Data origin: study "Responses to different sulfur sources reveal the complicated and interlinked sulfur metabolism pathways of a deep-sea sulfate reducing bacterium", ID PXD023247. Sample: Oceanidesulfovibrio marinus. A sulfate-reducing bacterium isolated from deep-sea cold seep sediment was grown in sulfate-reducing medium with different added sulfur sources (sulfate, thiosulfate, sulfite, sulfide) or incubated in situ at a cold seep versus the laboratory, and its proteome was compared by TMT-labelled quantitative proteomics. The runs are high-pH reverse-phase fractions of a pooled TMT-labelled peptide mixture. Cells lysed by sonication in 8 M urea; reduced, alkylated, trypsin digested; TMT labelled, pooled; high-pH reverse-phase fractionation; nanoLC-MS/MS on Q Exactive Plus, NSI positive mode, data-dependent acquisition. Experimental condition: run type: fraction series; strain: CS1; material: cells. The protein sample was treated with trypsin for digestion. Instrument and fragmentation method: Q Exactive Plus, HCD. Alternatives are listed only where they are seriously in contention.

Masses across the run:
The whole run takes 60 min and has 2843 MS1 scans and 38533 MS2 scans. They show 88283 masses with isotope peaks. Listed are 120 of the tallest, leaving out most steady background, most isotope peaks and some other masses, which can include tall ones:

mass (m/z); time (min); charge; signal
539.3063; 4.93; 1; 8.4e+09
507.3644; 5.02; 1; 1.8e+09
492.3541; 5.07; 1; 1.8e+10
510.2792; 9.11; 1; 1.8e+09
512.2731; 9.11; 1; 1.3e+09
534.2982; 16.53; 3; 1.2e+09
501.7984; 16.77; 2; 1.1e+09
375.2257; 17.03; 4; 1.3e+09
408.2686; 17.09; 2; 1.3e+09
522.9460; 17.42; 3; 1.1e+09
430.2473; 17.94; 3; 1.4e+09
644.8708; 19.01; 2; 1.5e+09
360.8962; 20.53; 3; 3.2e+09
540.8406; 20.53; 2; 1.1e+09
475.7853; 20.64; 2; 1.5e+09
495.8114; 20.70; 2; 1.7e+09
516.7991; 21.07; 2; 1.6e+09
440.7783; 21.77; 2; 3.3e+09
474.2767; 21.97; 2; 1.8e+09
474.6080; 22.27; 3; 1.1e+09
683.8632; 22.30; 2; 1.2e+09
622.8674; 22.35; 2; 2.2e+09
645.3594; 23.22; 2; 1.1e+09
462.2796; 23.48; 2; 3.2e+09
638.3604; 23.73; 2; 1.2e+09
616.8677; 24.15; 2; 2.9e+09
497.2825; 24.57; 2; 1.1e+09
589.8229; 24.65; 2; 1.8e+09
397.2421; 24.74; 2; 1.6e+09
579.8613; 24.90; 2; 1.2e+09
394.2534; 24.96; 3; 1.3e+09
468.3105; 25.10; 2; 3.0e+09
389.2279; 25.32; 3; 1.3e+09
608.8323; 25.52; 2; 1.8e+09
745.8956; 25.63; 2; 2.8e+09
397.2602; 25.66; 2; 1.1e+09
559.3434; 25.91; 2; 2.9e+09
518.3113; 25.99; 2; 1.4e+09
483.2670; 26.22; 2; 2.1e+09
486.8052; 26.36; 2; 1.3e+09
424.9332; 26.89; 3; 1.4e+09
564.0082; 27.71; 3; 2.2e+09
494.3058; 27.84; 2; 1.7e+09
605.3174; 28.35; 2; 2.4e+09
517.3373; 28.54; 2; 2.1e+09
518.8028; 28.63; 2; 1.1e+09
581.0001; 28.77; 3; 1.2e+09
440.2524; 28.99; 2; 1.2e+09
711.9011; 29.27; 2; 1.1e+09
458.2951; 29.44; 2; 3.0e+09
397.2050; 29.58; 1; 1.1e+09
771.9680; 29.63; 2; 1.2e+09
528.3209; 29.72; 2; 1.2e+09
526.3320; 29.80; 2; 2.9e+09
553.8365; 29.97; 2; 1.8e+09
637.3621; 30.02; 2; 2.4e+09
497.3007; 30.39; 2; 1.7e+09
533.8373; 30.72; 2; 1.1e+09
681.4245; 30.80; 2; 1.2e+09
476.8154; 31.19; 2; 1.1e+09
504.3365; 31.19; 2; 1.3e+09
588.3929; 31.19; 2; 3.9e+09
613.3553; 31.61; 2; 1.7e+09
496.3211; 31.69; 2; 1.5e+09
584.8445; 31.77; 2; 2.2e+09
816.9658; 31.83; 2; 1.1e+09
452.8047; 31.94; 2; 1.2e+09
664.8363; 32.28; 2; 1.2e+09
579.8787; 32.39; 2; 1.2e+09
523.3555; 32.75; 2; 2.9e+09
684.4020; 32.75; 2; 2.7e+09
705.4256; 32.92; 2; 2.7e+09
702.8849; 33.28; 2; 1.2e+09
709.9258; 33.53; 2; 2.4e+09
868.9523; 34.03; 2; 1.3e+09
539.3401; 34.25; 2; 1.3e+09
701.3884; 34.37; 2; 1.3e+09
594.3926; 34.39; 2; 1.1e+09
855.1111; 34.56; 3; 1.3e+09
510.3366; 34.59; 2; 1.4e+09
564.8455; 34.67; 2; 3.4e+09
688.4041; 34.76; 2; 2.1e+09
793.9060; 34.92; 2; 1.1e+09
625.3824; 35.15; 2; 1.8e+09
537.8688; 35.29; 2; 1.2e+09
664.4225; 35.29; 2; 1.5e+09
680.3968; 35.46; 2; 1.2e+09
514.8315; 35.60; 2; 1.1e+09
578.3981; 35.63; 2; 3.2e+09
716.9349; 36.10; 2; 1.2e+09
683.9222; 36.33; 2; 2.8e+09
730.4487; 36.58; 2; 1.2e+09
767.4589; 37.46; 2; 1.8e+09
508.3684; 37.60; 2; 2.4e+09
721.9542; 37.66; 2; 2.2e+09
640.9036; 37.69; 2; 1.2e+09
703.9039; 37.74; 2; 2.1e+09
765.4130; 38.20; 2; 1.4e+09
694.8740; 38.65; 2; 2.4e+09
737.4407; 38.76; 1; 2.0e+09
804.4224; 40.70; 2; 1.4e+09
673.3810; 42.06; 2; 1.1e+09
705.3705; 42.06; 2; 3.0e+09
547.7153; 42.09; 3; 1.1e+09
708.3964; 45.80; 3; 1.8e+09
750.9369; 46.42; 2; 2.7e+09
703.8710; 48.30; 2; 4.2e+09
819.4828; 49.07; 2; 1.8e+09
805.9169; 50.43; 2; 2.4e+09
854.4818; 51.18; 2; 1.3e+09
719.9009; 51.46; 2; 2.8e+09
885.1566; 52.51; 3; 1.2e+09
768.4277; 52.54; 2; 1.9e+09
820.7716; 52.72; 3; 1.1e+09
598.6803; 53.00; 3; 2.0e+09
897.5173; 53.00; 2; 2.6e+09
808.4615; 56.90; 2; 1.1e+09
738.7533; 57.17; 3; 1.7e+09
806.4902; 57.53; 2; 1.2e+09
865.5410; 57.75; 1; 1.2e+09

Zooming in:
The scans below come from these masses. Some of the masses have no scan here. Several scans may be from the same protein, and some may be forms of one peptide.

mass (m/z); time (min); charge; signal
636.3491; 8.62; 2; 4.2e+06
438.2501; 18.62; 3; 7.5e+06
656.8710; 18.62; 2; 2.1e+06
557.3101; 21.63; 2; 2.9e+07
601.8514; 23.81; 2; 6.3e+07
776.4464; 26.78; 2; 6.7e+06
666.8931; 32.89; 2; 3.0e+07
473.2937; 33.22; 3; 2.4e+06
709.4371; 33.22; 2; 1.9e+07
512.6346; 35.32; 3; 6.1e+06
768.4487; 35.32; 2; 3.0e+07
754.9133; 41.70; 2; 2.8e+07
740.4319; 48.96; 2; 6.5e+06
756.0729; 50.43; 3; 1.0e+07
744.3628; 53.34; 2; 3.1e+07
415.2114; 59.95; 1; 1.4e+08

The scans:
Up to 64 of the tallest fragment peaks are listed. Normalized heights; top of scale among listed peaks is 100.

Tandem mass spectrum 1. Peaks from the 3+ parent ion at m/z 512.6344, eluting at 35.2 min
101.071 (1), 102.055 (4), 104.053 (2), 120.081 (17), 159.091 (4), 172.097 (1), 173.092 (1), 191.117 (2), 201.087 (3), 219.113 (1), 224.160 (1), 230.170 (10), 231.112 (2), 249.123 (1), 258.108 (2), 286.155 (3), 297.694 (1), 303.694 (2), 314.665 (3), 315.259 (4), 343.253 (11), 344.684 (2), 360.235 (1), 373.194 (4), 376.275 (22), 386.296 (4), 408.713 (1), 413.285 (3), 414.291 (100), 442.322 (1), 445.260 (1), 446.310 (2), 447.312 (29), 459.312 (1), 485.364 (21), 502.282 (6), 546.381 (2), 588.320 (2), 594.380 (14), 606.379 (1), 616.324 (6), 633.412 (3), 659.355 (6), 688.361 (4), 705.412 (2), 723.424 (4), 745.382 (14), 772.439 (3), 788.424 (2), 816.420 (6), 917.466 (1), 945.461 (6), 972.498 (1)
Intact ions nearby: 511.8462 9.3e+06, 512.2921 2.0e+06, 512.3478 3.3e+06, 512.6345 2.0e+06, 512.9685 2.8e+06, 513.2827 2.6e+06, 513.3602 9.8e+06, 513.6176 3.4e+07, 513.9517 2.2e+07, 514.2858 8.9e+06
Ions assigned:
376.275	y1 +K[TMT6plex]
447.312	y2 +A
224.160	y2++
546.381	y3 +V
633.412	y4 +S
588.320	b4
659.355	b5 +A
772.439	b6 +I
972.498	b8-H2O
102.055	imm E
104.053	imm M
230.170	cleaved tag
Peptide: [TMT6plex]-AGTEAIMSVAK[TMT6plex]
Est. probability: 99%
Alternative assignments: -
From: Menaquinol oxidoreductase (DQK91_17355, A0A6P1ZGE3)
Looks chimeric with: [TMT6plex]-GGTGWGAEFAK[TMT6plex] (3+), giving b3 445.260, b4 502.282, y3 594.380, b5 688.361, y4 723.424, b6 745.382, b7 816.420, b8 945.461

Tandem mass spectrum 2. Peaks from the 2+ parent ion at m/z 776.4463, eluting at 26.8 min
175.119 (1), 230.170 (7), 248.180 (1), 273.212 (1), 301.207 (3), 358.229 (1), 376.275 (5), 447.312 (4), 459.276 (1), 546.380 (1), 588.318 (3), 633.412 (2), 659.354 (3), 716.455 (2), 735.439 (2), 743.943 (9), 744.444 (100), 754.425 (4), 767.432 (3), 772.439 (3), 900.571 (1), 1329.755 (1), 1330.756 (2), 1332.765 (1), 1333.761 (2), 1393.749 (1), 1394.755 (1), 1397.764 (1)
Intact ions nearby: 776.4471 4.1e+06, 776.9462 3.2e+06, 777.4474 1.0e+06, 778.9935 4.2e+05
Against scan 1, the neutral mass is about 16.00 Da heavier. Shared peaks include that scan's b4, b5, b6, y1, y2, y3 and y4.
Ions assigned:
376.275	y1 +K[TMT6plex]
447.312	y2 +A
546.380	y3 +V
633.412	y4 +S
301.207	b1 +[TMT6plex]-A
358.229	b2 +G
459.276	b3 +T
588.318	b4 +E
659.354	b5 +A
772.439	b6 +I
900.571	y7-CH4SO
754.425	b6-H2O
273.212	a1
744.444	a6
767.432	precursor-H2O++
230.170	cleaved tag
Peptide: [TMT6plex]-AGTEAIM[Oxidation]SVAK[TMT6plex]
Est. probability: 99%
Alternative assignments: -
From: Menaquinol oxidoreductase (DQK91_17355, A0A6P1ZGE3)

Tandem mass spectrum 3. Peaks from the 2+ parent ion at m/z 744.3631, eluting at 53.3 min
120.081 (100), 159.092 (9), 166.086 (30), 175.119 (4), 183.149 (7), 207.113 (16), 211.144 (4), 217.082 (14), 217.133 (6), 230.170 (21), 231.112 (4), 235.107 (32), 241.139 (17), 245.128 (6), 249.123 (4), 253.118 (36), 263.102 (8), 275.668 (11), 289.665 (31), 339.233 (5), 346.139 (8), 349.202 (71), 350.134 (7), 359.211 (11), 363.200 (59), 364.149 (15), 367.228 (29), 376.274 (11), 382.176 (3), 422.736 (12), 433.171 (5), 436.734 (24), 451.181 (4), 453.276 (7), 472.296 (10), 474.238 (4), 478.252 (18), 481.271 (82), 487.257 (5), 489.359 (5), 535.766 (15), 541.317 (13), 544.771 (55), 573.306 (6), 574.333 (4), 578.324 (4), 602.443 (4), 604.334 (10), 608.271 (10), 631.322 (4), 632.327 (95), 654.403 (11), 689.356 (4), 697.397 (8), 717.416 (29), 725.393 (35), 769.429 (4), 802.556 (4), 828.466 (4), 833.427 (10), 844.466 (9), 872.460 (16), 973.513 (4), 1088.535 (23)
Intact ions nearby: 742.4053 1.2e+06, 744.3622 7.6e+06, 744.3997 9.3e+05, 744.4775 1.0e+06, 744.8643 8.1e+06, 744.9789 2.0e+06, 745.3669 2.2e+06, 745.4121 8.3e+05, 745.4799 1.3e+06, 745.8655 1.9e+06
Ions assigned:
166.086	y1 +F
253.118	y2 +S
367.228	b1 +[TMT6plex]-H
481.271	b2 +N
578.324	b3 +P
725.393	b4 +F
872.460	b5 +F
436.734	b5++
973.513	b6 +T
487.257	b6++
1088.535	b7 +D
544.771	b7++
235.107	y2-H2O
382.176	y3-H2O
478.252	b6-H2O++
535.766	b7-H2O++
339.233	a1
453.276	a2
697.397	a4
844.466	a5
217.082	int. TD
217.133	int. PF-CO
231.112	int. FT-H2O
245.128	int. PF
249.123	int. FT
263.102	int. DF
346.139	int. FTD-H2O
350.134	int. DFS
364.149	int. FTD
451.181	int. TDFS
608.271	int. PFFTD
120.081	imm F
230.170	cleaved tag
Peptide: [TMT6plex]-HNPFFTDFSF
Est. probability: 99%
Alternative assignments: -
From: MBL fold metallo-hydrolase (E8L03_16540, A0ABX6NL28)

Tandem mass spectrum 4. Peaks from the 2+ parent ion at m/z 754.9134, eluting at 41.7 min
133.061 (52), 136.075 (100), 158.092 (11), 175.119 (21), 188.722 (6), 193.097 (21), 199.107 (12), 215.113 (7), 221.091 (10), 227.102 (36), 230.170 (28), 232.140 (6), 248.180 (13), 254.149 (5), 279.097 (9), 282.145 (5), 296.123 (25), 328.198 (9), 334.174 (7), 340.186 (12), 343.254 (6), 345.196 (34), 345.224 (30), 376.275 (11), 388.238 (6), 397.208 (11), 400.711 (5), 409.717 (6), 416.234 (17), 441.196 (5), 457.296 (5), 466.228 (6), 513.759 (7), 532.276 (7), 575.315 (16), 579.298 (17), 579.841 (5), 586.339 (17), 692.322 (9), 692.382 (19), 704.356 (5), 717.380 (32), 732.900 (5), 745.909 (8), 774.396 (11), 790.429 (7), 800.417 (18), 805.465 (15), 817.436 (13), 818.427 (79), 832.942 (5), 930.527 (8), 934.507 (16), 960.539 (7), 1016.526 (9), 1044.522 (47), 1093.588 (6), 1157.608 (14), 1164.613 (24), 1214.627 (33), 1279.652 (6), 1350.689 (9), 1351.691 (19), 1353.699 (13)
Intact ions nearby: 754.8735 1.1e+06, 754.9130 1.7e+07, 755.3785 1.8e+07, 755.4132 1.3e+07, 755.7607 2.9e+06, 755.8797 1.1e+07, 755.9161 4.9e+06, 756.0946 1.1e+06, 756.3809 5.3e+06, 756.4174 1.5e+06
Ions assigned:
175.119	y1 +R
232.140	y2 +G
345.224	y3 +L
575.315	y5 +TE
704.356	y6 +E
817.436	y7 +L
930.527	y8 +L
1093.588	y9 +Y
345.196	b1 +[TMT6plex]-D
416.234	b2 +A
579.298	b3 +Y
692.382	b4 +L
805.465	b5 +L
934.507	b6 +E
158.092	y1-NH3
215.113	y2-NH3
328.198	y3-NH3
800.417	y7-NH3
400.711	y7-NH3++
388.238	a2
745.909	precursor-H2O++
136.075	imm Y
230.170	cleaved tag
Peptide: [TMT6plex]-DAYLLETELGR
Est. probability: 99%
Alternative assignments: -
From: MBL fold metallo-hydrolase (E8L03_16540, A0ABX6NL28)

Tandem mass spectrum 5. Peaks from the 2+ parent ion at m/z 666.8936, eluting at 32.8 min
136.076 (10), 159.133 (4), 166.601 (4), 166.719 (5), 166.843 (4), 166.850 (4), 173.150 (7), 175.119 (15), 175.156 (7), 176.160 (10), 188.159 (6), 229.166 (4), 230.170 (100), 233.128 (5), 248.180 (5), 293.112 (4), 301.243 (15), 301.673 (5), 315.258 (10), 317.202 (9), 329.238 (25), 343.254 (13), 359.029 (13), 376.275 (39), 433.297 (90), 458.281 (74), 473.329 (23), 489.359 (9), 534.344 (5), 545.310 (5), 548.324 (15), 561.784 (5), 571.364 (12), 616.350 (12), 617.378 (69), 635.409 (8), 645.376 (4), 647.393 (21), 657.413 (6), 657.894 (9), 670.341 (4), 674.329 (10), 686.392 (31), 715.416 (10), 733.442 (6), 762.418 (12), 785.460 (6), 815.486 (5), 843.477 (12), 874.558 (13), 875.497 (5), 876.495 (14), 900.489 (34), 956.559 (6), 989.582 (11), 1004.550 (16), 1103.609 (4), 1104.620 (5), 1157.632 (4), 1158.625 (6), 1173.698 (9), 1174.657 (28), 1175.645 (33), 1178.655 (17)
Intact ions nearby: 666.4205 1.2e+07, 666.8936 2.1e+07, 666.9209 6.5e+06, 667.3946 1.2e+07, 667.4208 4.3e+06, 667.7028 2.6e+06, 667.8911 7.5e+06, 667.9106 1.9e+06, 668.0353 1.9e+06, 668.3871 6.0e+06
Ions assigned:
376.275	y1 +K[TMT6plex]
433.297	y2 +G
548.324	y3 +D
647.393	y4 +V
762.418	y5 +D
875.497	y6 +L
1004.550	y7 +E
329.238	b1 +[TMT6plex]-V
458.281	b2 +E
571.364	b3 +L
686.392	b4 +D
785.460	b5 +V
900.489	b6 +D
301.243	a1
230.170	cleaved tag
Peptide: [TMT6plex]-VELDVDGK[TMT6plex]
Est. probability: 99%
Alternative assignments: -
From: Metal-dependent hydrolase (E8L03_02245, A0ABX6NB52)
Looks chimeric with: [TMT6plex]-IDSAVQIK[TMT6plex] (2+), giving y2 489.359, b3 545.310, b4 616.350, b5 715.416, b6 843.477, y6 874.558, b7 956.559, y7 989.582

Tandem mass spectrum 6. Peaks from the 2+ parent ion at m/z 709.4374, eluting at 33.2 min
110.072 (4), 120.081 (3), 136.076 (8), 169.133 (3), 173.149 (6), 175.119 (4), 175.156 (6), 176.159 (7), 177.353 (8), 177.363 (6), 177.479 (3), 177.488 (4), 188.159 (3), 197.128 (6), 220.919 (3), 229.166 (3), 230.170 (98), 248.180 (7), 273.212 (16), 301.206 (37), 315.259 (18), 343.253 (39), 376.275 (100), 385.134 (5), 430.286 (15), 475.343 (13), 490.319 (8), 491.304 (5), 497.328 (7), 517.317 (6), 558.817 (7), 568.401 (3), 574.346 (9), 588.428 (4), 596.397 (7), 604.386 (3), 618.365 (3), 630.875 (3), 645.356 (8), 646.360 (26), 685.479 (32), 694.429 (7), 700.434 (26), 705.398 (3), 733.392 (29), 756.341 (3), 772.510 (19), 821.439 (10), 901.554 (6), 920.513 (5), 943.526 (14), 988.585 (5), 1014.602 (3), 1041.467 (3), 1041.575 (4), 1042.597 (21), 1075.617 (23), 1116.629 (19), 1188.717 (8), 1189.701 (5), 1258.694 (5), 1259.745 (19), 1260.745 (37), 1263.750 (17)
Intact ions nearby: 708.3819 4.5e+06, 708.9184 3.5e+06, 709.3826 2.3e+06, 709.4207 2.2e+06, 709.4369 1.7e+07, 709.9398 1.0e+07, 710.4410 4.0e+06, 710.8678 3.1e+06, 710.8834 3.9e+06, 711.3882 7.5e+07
Ions assigned:
376.275	y1 +K[TMT6plex]
475.343	y2 +V
588.428	y3 +L
685.479	y4 +P
772.510	y5 +S
901.554	y6 +E
988.585	y7 +S
1075.617	y8 +S
343.253	b1 +[TMT6plex]-L
430.286	b2 +S
517.317	b3 +S
646.360	b4 +E
733.392	b5 +S
943.526	b7 +PL
1042.597	b8 +V
315.259	a1
618.365	a4
705.398	a5
1014.602	a8
700.434	precursor-H2O++
230.170	cleaved tag
Peptide: [TMT6plex]-LSSESPLVK[TMT6plex]
Est. probability: 99%
Alternative assignments: -
From: Metal-dependent hydrolase (E8L03_02245, A0ABX6NB52)
Looks chimeric with: [TMT6plex]-APVVGC[Carbamidomethyl]LDK[TMT6plex] (2+), giving y2 491.304, b3 497.328, b4 596.397, y3 604.386, y5 821.439, y8 1116.629

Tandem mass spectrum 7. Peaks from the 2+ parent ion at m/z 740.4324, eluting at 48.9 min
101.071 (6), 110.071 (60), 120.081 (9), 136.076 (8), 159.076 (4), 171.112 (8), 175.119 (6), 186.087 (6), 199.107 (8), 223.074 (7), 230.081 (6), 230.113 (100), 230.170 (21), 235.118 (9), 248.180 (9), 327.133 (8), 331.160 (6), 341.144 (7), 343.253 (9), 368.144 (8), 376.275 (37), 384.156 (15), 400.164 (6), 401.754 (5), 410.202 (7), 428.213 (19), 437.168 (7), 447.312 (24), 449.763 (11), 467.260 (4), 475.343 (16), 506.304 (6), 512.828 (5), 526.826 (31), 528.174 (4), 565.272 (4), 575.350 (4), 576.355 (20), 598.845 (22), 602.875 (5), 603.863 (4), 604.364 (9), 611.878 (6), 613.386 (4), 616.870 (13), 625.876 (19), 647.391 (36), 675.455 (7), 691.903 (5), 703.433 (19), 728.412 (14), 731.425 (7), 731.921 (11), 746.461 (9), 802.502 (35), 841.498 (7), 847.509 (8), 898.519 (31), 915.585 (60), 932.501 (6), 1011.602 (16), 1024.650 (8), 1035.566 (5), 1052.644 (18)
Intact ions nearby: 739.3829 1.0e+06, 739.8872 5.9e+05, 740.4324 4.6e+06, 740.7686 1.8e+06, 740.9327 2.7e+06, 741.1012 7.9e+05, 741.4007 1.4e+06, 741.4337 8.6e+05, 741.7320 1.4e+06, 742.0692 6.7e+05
Ions assigned:
230.113	y2 +PN
331.160	y3 +T
428.213	y4 +P
565.272	y5 +H
343.253	b1 +[TMT6plex]-L
604.364	b3 +FN
703.433	b4 +V
802.502	b5 +V
915.585	b6 +L
1052.644	b7 +H
526.826	b7++
575.350	b8++ +P
625.876	b9++ +T
410.202	y4-H2O
616.870	b9-H2O++
1024.650	a7
731.425	precursor-H2O++
731.921	precursor-NH3++
171.112	int. PT-CO
199.107	int. PT
235.118	int. HP
110.071	imm H
120.081	imm F
230.170	cleaved tag
Peptide: [TMT6plex]-LFNVVLHPTPN
Est. probability: 99%
Alternative assignments: -
From: Menaquinol oxidoreductase (DQK91_17355, A0A6P1ZGE3)

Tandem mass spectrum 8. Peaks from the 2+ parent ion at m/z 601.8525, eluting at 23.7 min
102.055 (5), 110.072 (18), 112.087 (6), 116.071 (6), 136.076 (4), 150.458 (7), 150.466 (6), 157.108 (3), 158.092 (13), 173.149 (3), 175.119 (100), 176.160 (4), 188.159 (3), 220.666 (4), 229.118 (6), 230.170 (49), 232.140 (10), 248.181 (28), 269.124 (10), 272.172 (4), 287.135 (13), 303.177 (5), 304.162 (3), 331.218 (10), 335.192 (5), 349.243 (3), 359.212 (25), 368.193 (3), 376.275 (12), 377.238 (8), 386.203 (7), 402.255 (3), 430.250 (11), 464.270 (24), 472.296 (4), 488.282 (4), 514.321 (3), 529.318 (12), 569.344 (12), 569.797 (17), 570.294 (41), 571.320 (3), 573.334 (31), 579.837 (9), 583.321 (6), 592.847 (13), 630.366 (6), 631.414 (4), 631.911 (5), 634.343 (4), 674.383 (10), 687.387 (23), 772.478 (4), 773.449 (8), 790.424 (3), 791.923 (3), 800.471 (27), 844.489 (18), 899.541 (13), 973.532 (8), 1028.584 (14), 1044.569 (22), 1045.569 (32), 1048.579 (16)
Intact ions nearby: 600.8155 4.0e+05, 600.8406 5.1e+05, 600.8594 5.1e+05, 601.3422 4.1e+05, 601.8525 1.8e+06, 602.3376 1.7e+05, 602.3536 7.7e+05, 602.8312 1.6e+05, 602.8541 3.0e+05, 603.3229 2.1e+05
Ions assigned:
175.119	y1 +R
304.162	y2 +E
573.334	y5 +GIV
674.383	y6 +T
773.449	y7 +V
844.489	y8 +A
359.212	b1 +[TMT6plex]-E
430.250	b2 +A
529.318	b3 +V
630.366	b4 +T
687.387	b5 +G
800.471	b6 +I
899.541	b7 +V
1028.584	b8 +E
157.108	y1-H2O
158.092	y1-NH3
287.135	y2-NH3
386.203	y3-NH3
331.218	a1
402.255	a2
772.478	a6
592.847	precursor-H2O++
229.118	int. VE
102.055	imm E
112.087	imm R-NH3
230.170	cleaved tag
Peptide: [TMT6plex]-EAVTGIVER
Est. probability: 99%
Alternative assignments: -
From: Bifunctional acetate--CoA ligase family protein/GNAT family N-acetyltransferase (E8L03_15590, A0ABX6NHZ0)

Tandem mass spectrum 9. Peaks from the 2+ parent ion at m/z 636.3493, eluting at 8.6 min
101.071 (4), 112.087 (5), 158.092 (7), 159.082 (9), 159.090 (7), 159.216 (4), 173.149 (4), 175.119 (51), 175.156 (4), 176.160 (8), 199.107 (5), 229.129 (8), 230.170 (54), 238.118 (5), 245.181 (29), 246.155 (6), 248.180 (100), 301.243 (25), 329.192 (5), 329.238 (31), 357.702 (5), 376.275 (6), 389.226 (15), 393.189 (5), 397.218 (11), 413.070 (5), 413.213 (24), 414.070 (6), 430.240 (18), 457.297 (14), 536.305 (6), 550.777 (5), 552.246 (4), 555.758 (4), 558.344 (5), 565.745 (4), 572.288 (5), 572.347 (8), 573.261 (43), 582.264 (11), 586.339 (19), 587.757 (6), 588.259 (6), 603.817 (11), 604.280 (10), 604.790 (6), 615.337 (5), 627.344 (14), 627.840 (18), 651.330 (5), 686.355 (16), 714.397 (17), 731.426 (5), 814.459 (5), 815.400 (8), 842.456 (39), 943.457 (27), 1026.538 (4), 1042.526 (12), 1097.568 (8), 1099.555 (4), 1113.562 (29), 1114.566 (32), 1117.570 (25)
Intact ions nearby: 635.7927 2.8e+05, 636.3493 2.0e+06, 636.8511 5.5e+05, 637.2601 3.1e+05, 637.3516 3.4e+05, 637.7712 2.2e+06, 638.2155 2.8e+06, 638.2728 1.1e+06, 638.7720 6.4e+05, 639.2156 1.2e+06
Ions assigned:
175.119	y1 +R
246.155	y2 +A
430.240	y4 +PS
686.355	y6 +QQ
815.400	y7 +E
943.457	y8 +Q
329.238	b1 +[TMT6plex]-V
457.297	b2 +Q
586.339	b3 +E
714.397	b4 +Q
842.456	b5 +Q
1026.538	b7 +PS
1097.568	b8 +A
158.092	y1-NH3
229.129	y2-NH3
413.213	y4-NH3
301.243	a1
558.344	a3
814.459	a5
627.344	precursor-H2O++
627.840	precursor-NH3++
101.071	imm Q
112.087	imm R-NH3
230.170	cleaved tag
Peptide: [TMT6plex]-VQEQQPSAR
Est. probability: 99%
Alternative assignments: -
From: Bifunctional acetate--CoA ligase family protein/GNAT family N-acetyltransferase (E8L03_15590, A0ABX6NHZ0)

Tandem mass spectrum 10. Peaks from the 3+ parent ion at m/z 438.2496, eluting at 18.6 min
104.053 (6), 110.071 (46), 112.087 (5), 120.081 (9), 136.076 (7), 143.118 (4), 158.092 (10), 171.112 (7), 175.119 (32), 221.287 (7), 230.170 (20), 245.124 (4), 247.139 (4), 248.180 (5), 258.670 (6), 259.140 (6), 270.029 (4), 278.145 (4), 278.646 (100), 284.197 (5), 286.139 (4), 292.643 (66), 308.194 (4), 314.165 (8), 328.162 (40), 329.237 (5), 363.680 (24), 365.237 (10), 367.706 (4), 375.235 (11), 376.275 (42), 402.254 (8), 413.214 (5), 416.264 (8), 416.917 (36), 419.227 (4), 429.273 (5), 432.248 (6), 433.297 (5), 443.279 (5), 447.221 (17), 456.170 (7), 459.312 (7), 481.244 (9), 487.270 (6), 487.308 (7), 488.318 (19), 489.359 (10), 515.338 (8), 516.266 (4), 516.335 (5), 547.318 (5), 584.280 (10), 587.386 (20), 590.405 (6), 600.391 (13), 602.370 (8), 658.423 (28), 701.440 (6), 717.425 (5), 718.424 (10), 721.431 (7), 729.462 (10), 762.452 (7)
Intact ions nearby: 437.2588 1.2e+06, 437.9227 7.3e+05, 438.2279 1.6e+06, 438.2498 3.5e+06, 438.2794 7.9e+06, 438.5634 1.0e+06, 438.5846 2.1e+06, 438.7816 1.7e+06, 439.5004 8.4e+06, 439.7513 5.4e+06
Ions assigned:
175.119	y1 +R
375.235	y3 +LS
488.318	y4 +L
587.386	y5 +V
658.423	y6 +A
729.462	y7 +A
365.237	y7++
447.221	b2 +[TMT6plex]-GC[Carbamidomethyl]
584.280	b3 +H
292.643	b3++
328.162	b4++ +A
363.680	b5++ +A
413.214	b6++ +V
158.092	y1-NH3
245.124	y2-NH3
419.227	a2
432.248	precursor-H2O+++
143.118	int. AV-CO
171.112	int. AV
284.197	int. AVL
110.071	imm H
112.087	imm R-NH3
230.170	cleaved tag
Peptide: [TMT6plex]-GC[Carbamidomethyl]HAAVLLSR
Est. probability: 99%
Alternative assignments: -
From: Bifunctional acetate--CoA ligase family protein/GNAT family N-acetyltransferase (E8L03_15590, A0ABX6NHZ0)

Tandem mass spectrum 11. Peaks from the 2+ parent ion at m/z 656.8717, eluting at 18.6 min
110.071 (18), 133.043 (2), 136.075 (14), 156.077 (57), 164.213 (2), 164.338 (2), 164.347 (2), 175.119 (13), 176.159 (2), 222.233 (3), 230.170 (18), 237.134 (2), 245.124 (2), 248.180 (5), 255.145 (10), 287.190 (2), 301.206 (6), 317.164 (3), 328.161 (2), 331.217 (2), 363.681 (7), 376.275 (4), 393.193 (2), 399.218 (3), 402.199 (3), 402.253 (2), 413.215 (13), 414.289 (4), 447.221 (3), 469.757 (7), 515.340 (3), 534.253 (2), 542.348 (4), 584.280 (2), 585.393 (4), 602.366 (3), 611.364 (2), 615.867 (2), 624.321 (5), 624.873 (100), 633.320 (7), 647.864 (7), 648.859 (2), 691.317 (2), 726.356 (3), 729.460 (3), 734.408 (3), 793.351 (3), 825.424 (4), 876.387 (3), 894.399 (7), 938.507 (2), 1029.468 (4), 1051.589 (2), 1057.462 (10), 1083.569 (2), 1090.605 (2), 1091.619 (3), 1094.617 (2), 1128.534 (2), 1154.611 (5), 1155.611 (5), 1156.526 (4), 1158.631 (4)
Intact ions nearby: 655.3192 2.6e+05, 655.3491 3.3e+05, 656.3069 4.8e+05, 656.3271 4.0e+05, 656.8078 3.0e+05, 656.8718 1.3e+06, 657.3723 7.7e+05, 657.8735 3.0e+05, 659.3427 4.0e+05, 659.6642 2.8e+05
The same neutral mass as scan 10, in a different charge state and at about the same time. Recurring here: that scan's b2, b3, b5++, b6++, y1 and y7.
Ions assigned:
175.119	y1 +R
729.460	y7
287.190	b1 +[TMT6plex]-G
447.221	b2 +C[Carbamidomethyl]
584.280	b3 +H
726.356	b5 +AA
363.681	b5++
825.424	b6 +V
413.215	b6++
938.507	b7 +L
469.757	b7++
1051.589	b8 +L
245.124	y2-NH3
647.864	precursor-H2O++
110.071	imm H
133.043	imm C(cam)
230.170	cleaved tag
Peptide: [TMT6plex]-GC[Carbamidomethyl]HAAVLLSR
Est. probability: 99%
Alternative assignments: -
From: Bifunctional acetate--CoA ligase family protein/GNAT family N-acetyltransferase (E8L03_15590, A0ABX6NHZ0)

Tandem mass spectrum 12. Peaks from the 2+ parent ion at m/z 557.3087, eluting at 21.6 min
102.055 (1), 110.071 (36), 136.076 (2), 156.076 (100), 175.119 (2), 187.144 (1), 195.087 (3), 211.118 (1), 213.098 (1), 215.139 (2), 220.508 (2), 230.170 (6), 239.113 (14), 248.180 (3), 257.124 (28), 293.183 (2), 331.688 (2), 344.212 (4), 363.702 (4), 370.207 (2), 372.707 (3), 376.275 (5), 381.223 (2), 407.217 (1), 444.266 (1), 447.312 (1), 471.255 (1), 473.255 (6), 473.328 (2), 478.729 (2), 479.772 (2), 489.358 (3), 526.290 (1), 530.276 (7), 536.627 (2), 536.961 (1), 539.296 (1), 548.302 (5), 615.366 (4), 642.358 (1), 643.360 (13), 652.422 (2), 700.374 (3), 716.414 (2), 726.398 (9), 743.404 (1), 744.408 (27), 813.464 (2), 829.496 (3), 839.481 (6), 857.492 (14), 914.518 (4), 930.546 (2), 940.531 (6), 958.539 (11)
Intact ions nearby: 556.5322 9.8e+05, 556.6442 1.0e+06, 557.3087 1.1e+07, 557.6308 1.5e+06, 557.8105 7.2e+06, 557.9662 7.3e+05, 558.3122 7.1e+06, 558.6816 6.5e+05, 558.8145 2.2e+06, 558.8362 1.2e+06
Ions assigned:
156.076	y1 +H
257.124	y2 +T
370.207	y3 +L
471.255	y4 +T
344.212	b1 +[TMT6plex]-N
473.255	b2 +E
530.276	b3 +G
643.360	b4 +L
744.408	b5 +T
857.492	b6 +L
958.539	b7 +T
239.113	y2-H2O
726.398	b5-H2O
839.481	b6-H2O
940.531	b7-H2O
615.366	a4
716.414	a5
829.496	a6
930.546	a7
548.302	precursor-H2O++
187.144	int. LT-CO
215.139	int. LT
102.055	imm E
110.071	imm H
230.170	cleaved tag
Peptide: [TMT6plex]-NEGLTLTH
Est. probability: 99%
Alternative assignments: -
From: MBL fold metallo-hydrolase (E8L03_16540, A0ABX6NL28)

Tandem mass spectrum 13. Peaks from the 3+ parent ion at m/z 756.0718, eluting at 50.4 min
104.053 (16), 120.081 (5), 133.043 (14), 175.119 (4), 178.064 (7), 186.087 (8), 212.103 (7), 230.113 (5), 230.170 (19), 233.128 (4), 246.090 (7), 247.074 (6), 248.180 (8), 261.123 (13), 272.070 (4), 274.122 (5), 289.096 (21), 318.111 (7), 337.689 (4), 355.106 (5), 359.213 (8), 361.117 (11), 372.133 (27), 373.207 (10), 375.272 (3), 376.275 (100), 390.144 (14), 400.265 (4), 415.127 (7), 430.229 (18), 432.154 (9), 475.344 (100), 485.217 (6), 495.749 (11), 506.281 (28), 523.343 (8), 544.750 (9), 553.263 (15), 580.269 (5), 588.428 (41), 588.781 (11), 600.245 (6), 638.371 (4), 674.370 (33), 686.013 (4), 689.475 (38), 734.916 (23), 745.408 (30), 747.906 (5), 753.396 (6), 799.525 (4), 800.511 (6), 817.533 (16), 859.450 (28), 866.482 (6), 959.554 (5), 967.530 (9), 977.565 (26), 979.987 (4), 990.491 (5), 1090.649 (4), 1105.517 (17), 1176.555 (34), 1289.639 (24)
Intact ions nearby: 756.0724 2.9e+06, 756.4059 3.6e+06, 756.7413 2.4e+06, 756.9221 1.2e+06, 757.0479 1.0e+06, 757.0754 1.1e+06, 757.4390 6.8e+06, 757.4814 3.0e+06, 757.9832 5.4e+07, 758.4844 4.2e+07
Ions assigned:
376.275	y1 +K[TMT6plex]
475.344	y2 +V
588.428	y3 +L
689.475	y4 +T
817.533	y5 +Q
977.565	y6 +C[Carbamidomethyl]
1090.649	y7 +I
359.213	b1 +[TMT6plex]-E
506.281	b2 +F
674.370	b4 +PA
745.408	b5 +A
859.450	b6 +N
990.491	b7 +M
1105.517	b8 +D
1176.555	b9 +A
1289.639	b10 +I
799.525	y5-H2O
800.511	y5-NH3
400.265	y5-H2O++
959.554	y6-H2O
186.087	int. AN
212.103	int. QT-H2O
230.113	int. QT
246.090	int. NM
247.074	int. MD
274.122	int. IC[Carbamidomethyl]
289.096	int. C[Carbamidomethyl]Q
318.111	int. MDA
361.117	int. NMD
372.133	int. C[Carbamidomethyl]QT-H2O
390.144	int. C[Carbamidomethyl]QT
432.154	int. ANMD
485.217	int. PAANM
600.245	int. PAANMD
104.053	imm M
120.081	imm F
133.043	imm C(cam)
230.170	cleaved tag
Peptide: [TMT6plex]-EFPAANMDAIC[Carbamidomethyl]QTLVK[TMT6plex]
Est. probability: 99%
Alternative assignments: -
From: Bifunctional acetate--CoA ligase family protein/GNAT family N-acetyltransferase (E8L03_15590, A0ABX6NHZ0)

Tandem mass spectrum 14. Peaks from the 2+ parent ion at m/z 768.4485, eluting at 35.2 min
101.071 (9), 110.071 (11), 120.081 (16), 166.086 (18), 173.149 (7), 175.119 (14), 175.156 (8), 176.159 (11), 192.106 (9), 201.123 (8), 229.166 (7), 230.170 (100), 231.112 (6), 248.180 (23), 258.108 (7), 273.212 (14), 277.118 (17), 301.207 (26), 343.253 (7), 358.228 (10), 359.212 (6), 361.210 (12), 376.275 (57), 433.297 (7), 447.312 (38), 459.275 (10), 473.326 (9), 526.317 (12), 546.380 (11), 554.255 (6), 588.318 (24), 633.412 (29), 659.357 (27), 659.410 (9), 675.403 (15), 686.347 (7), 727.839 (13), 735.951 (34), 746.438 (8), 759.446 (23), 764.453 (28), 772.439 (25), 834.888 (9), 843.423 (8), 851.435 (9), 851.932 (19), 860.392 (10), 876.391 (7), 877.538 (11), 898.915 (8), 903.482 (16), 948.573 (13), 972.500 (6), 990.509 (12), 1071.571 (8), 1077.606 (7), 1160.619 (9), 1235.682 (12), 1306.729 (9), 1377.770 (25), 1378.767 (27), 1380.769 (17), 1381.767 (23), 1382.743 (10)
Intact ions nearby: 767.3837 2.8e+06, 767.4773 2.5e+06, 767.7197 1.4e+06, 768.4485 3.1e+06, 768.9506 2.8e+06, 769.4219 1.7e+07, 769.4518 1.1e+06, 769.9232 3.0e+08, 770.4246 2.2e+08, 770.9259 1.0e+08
Same neutral mass as scan 1, in a different charge state and at about the same time. The peaks in common include that scan's b4, b5, b6, y1, y2, y3 and y4.
Ions assigned:
376.275	y1 +K[TMT6plex]
447.312	y2 +A
546.380	y3 +V
633.412	y4 +S
764.453	y5 +M
877.538	y6 +I
948.573	y7 +A
1077.606	y8 +E
1235.682	y10 +GT
301.207	b1 +[TMT6plex]-A
358.228	b2 +G
459.275	b3 +T
588.318	b4 +E
659.357	b5 +A
772.439	b6 +I
903.482	b7 +M
990.509	b8 +S
1160.619	b10 +VA
746.438	y5-H2O
972.500	b8-H2O
1071.571	b9-H2O
273.212	a1
759.446	precursor-H2O++
230.170	cleaved tag
Peptide: [TMT6plex]-AGTEAIMSVAK[TMT6plex]
Est. probability: 99%
Alternative assignments: -
From: Menaquinol oxidoreductase (DQK91_17355, A0A6P1ZGE3)

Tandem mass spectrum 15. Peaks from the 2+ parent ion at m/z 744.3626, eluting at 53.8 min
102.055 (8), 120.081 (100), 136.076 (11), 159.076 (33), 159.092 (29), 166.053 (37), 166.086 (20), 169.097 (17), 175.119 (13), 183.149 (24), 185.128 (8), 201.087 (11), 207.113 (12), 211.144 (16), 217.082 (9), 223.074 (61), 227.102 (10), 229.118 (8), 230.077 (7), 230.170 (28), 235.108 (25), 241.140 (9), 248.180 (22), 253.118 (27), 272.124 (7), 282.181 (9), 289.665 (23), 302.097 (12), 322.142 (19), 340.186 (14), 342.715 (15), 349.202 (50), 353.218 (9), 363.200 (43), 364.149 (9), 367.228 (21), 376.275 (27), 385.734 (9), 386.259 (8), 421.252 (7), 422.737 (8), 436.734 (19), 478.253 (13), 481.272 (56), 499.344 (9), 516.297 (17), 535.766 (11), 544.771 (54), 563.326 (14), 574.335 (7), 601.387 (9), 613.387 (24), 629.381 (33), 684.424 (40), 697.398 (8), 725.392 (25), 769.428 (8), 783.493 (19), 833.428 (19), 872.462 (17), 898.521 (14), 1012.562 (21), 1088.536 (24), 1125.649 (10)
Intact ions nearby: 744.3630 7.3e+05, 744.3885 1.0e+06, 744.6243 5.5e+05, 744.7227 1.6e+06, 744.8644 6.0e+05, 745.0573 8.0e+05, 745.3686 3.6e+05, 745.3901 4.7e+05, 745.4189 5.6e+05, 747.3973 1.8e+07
Same precursor as scan 3. Recurring here: that scan's b2, b4, b5, b5++, b7, b7++, y1 and y2.
Ions assigned:
166.086	y1 +F
253.118	y2 +S
367.228	b1 +[TMT6plex]-H
481.272	b2 +N
725.392	b4 +PF
872.462	b5 +F
436.734	b5++
1088.536	b7 +TD
544.771	b7++
235.108	y2-H2O
478.253	b6-H2O++
535.766	b7-H2O++
697.398	a4
364.149	int. FTD
120.081	imm F
230.170	cleaved tag
Peptide: [TMT6plex]-HNPFFTDFSF
Est. probability: 99%
Alternative assignments: -
From: MBL fold metallo-hydrolase (E8L03_16540, A0ABX6NL28)

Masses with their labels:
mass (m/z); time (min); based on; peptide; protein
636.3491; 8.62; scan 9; [TMT6plex]-VQEQQPSAR; Bifunctional acetate--CoA ligase family protein/GNAT family N-acetyltransferase (A0ABX6NHZ0)
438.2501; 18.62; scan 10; [TMT6plex]-GC[Carbamidomethyl]HAAVLLSR; Bifunctional acetate--CoA ligase family protein/GNAT family N-acetyltransferase (A0ABX6NHZ0)
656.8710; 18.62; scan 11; [TMT6plex]-GC[Carbamidomethyl]HAAVLLSR; Bifunctional acetate--CoA ligase family protein/GNAT family N-acetyltransferase (A0ABX6NHZ0)
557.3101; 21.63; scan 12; [TMT6plex]-NEGLTLTH; MBL fold metallo-hydrolase (A0ABX6NL28)
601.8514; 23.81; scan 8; [TMT6plex]-EAVTGIVER; Bifunctional acetate--CoA ligase family protein/GNAT family N-acetyltransferase (A0ABX6NHZ0)
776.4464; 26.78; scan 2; [TMT6plex]-AGTEAIM[Oxidation]SVAK[TMT6plex]; Menaquinol oxidoreductase (A0A6P1ZGE3)
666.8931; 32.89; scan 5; [TMT6plex]-VELDVDGK[TMT6plex]; Metal-dependent hydrolase (A0ABX6NB52)
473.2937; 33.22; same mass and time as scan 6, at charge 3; [TMT6plex]-LSSESPLVK[TMT6plex]; Metal-dependent hydrolase (A0ABX6NB52)
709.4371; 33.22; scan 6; [TMT6plex]-LSSESPLVK[TMT6plex]; Metal-dependent hydrolase (A0ABX6NB52)
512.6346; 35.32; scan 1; [TMT6plex]-AGTEAIMSVAK[TMT6plex]; Menaquinol oxidoreductase (A0A6P1ZGE3)
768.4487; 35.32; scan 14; [TMT6plex]-AGTEAIMSVAK[TMT6plex]; Menaquinol oxidoreductase (A0A6P1ZGE3)
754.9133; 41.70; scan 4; [TMT6plex]-DAYLLETELGR; MBL fold metallo-hydrolase (A0ABX6NL28)
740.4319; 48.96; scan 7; [TMT6plex]-LFNVVLHPTPN; Menaquinol oxidoreductase (A0A6P1ZGE3)
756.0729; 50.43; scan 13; [TMT6plex]-EFPAANMDAIC[Carbamidomethyl]QTLVK[TMT6plex]; Bifunctional acetate--CoA ligase family protein/GNAT family N-acetyltransferase (A0ABX6NHZ0)
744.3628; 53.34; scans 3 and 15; [TMT6plex]-HNPFFTDFSF; MBL fold metallo-hydrolase (A0ABX6NL28)
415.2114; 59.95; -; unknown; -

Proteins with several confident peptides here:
- Scans 1, 2, 7 and 14: 2 peptides of Menaquinol oxidoreductase (DQK91_17355, A0A6P1ZGE3). These scans cover residues 113-123 and 228-238 of its 408 residues.
- Scans 3, 4, 12 and 15: 3 peptides of MBL fold metallo-hydrolase (E8L03_16540, A0ABX6NL28). These scans cover residues 42-49, 80-90 and 199-208 of its 208 residues.
- Scans 5 and 6: 2 peptides of Metal-dependent hydrolase (E8L03_02245, A0ABX6NB52). These scans cover residues 247-255 and 306-313 of its 348 residues.
- Scans 8, 9, 10, 11 and 13: 4 peptides of Bifunctional acetate--CoA ligase family protein/GNAT family N-acetyltransferase (E8L03_15590, A0ABX6NHZ0). These scans cover residues 93-102, 563-580 and 657-672 of its 905 residues.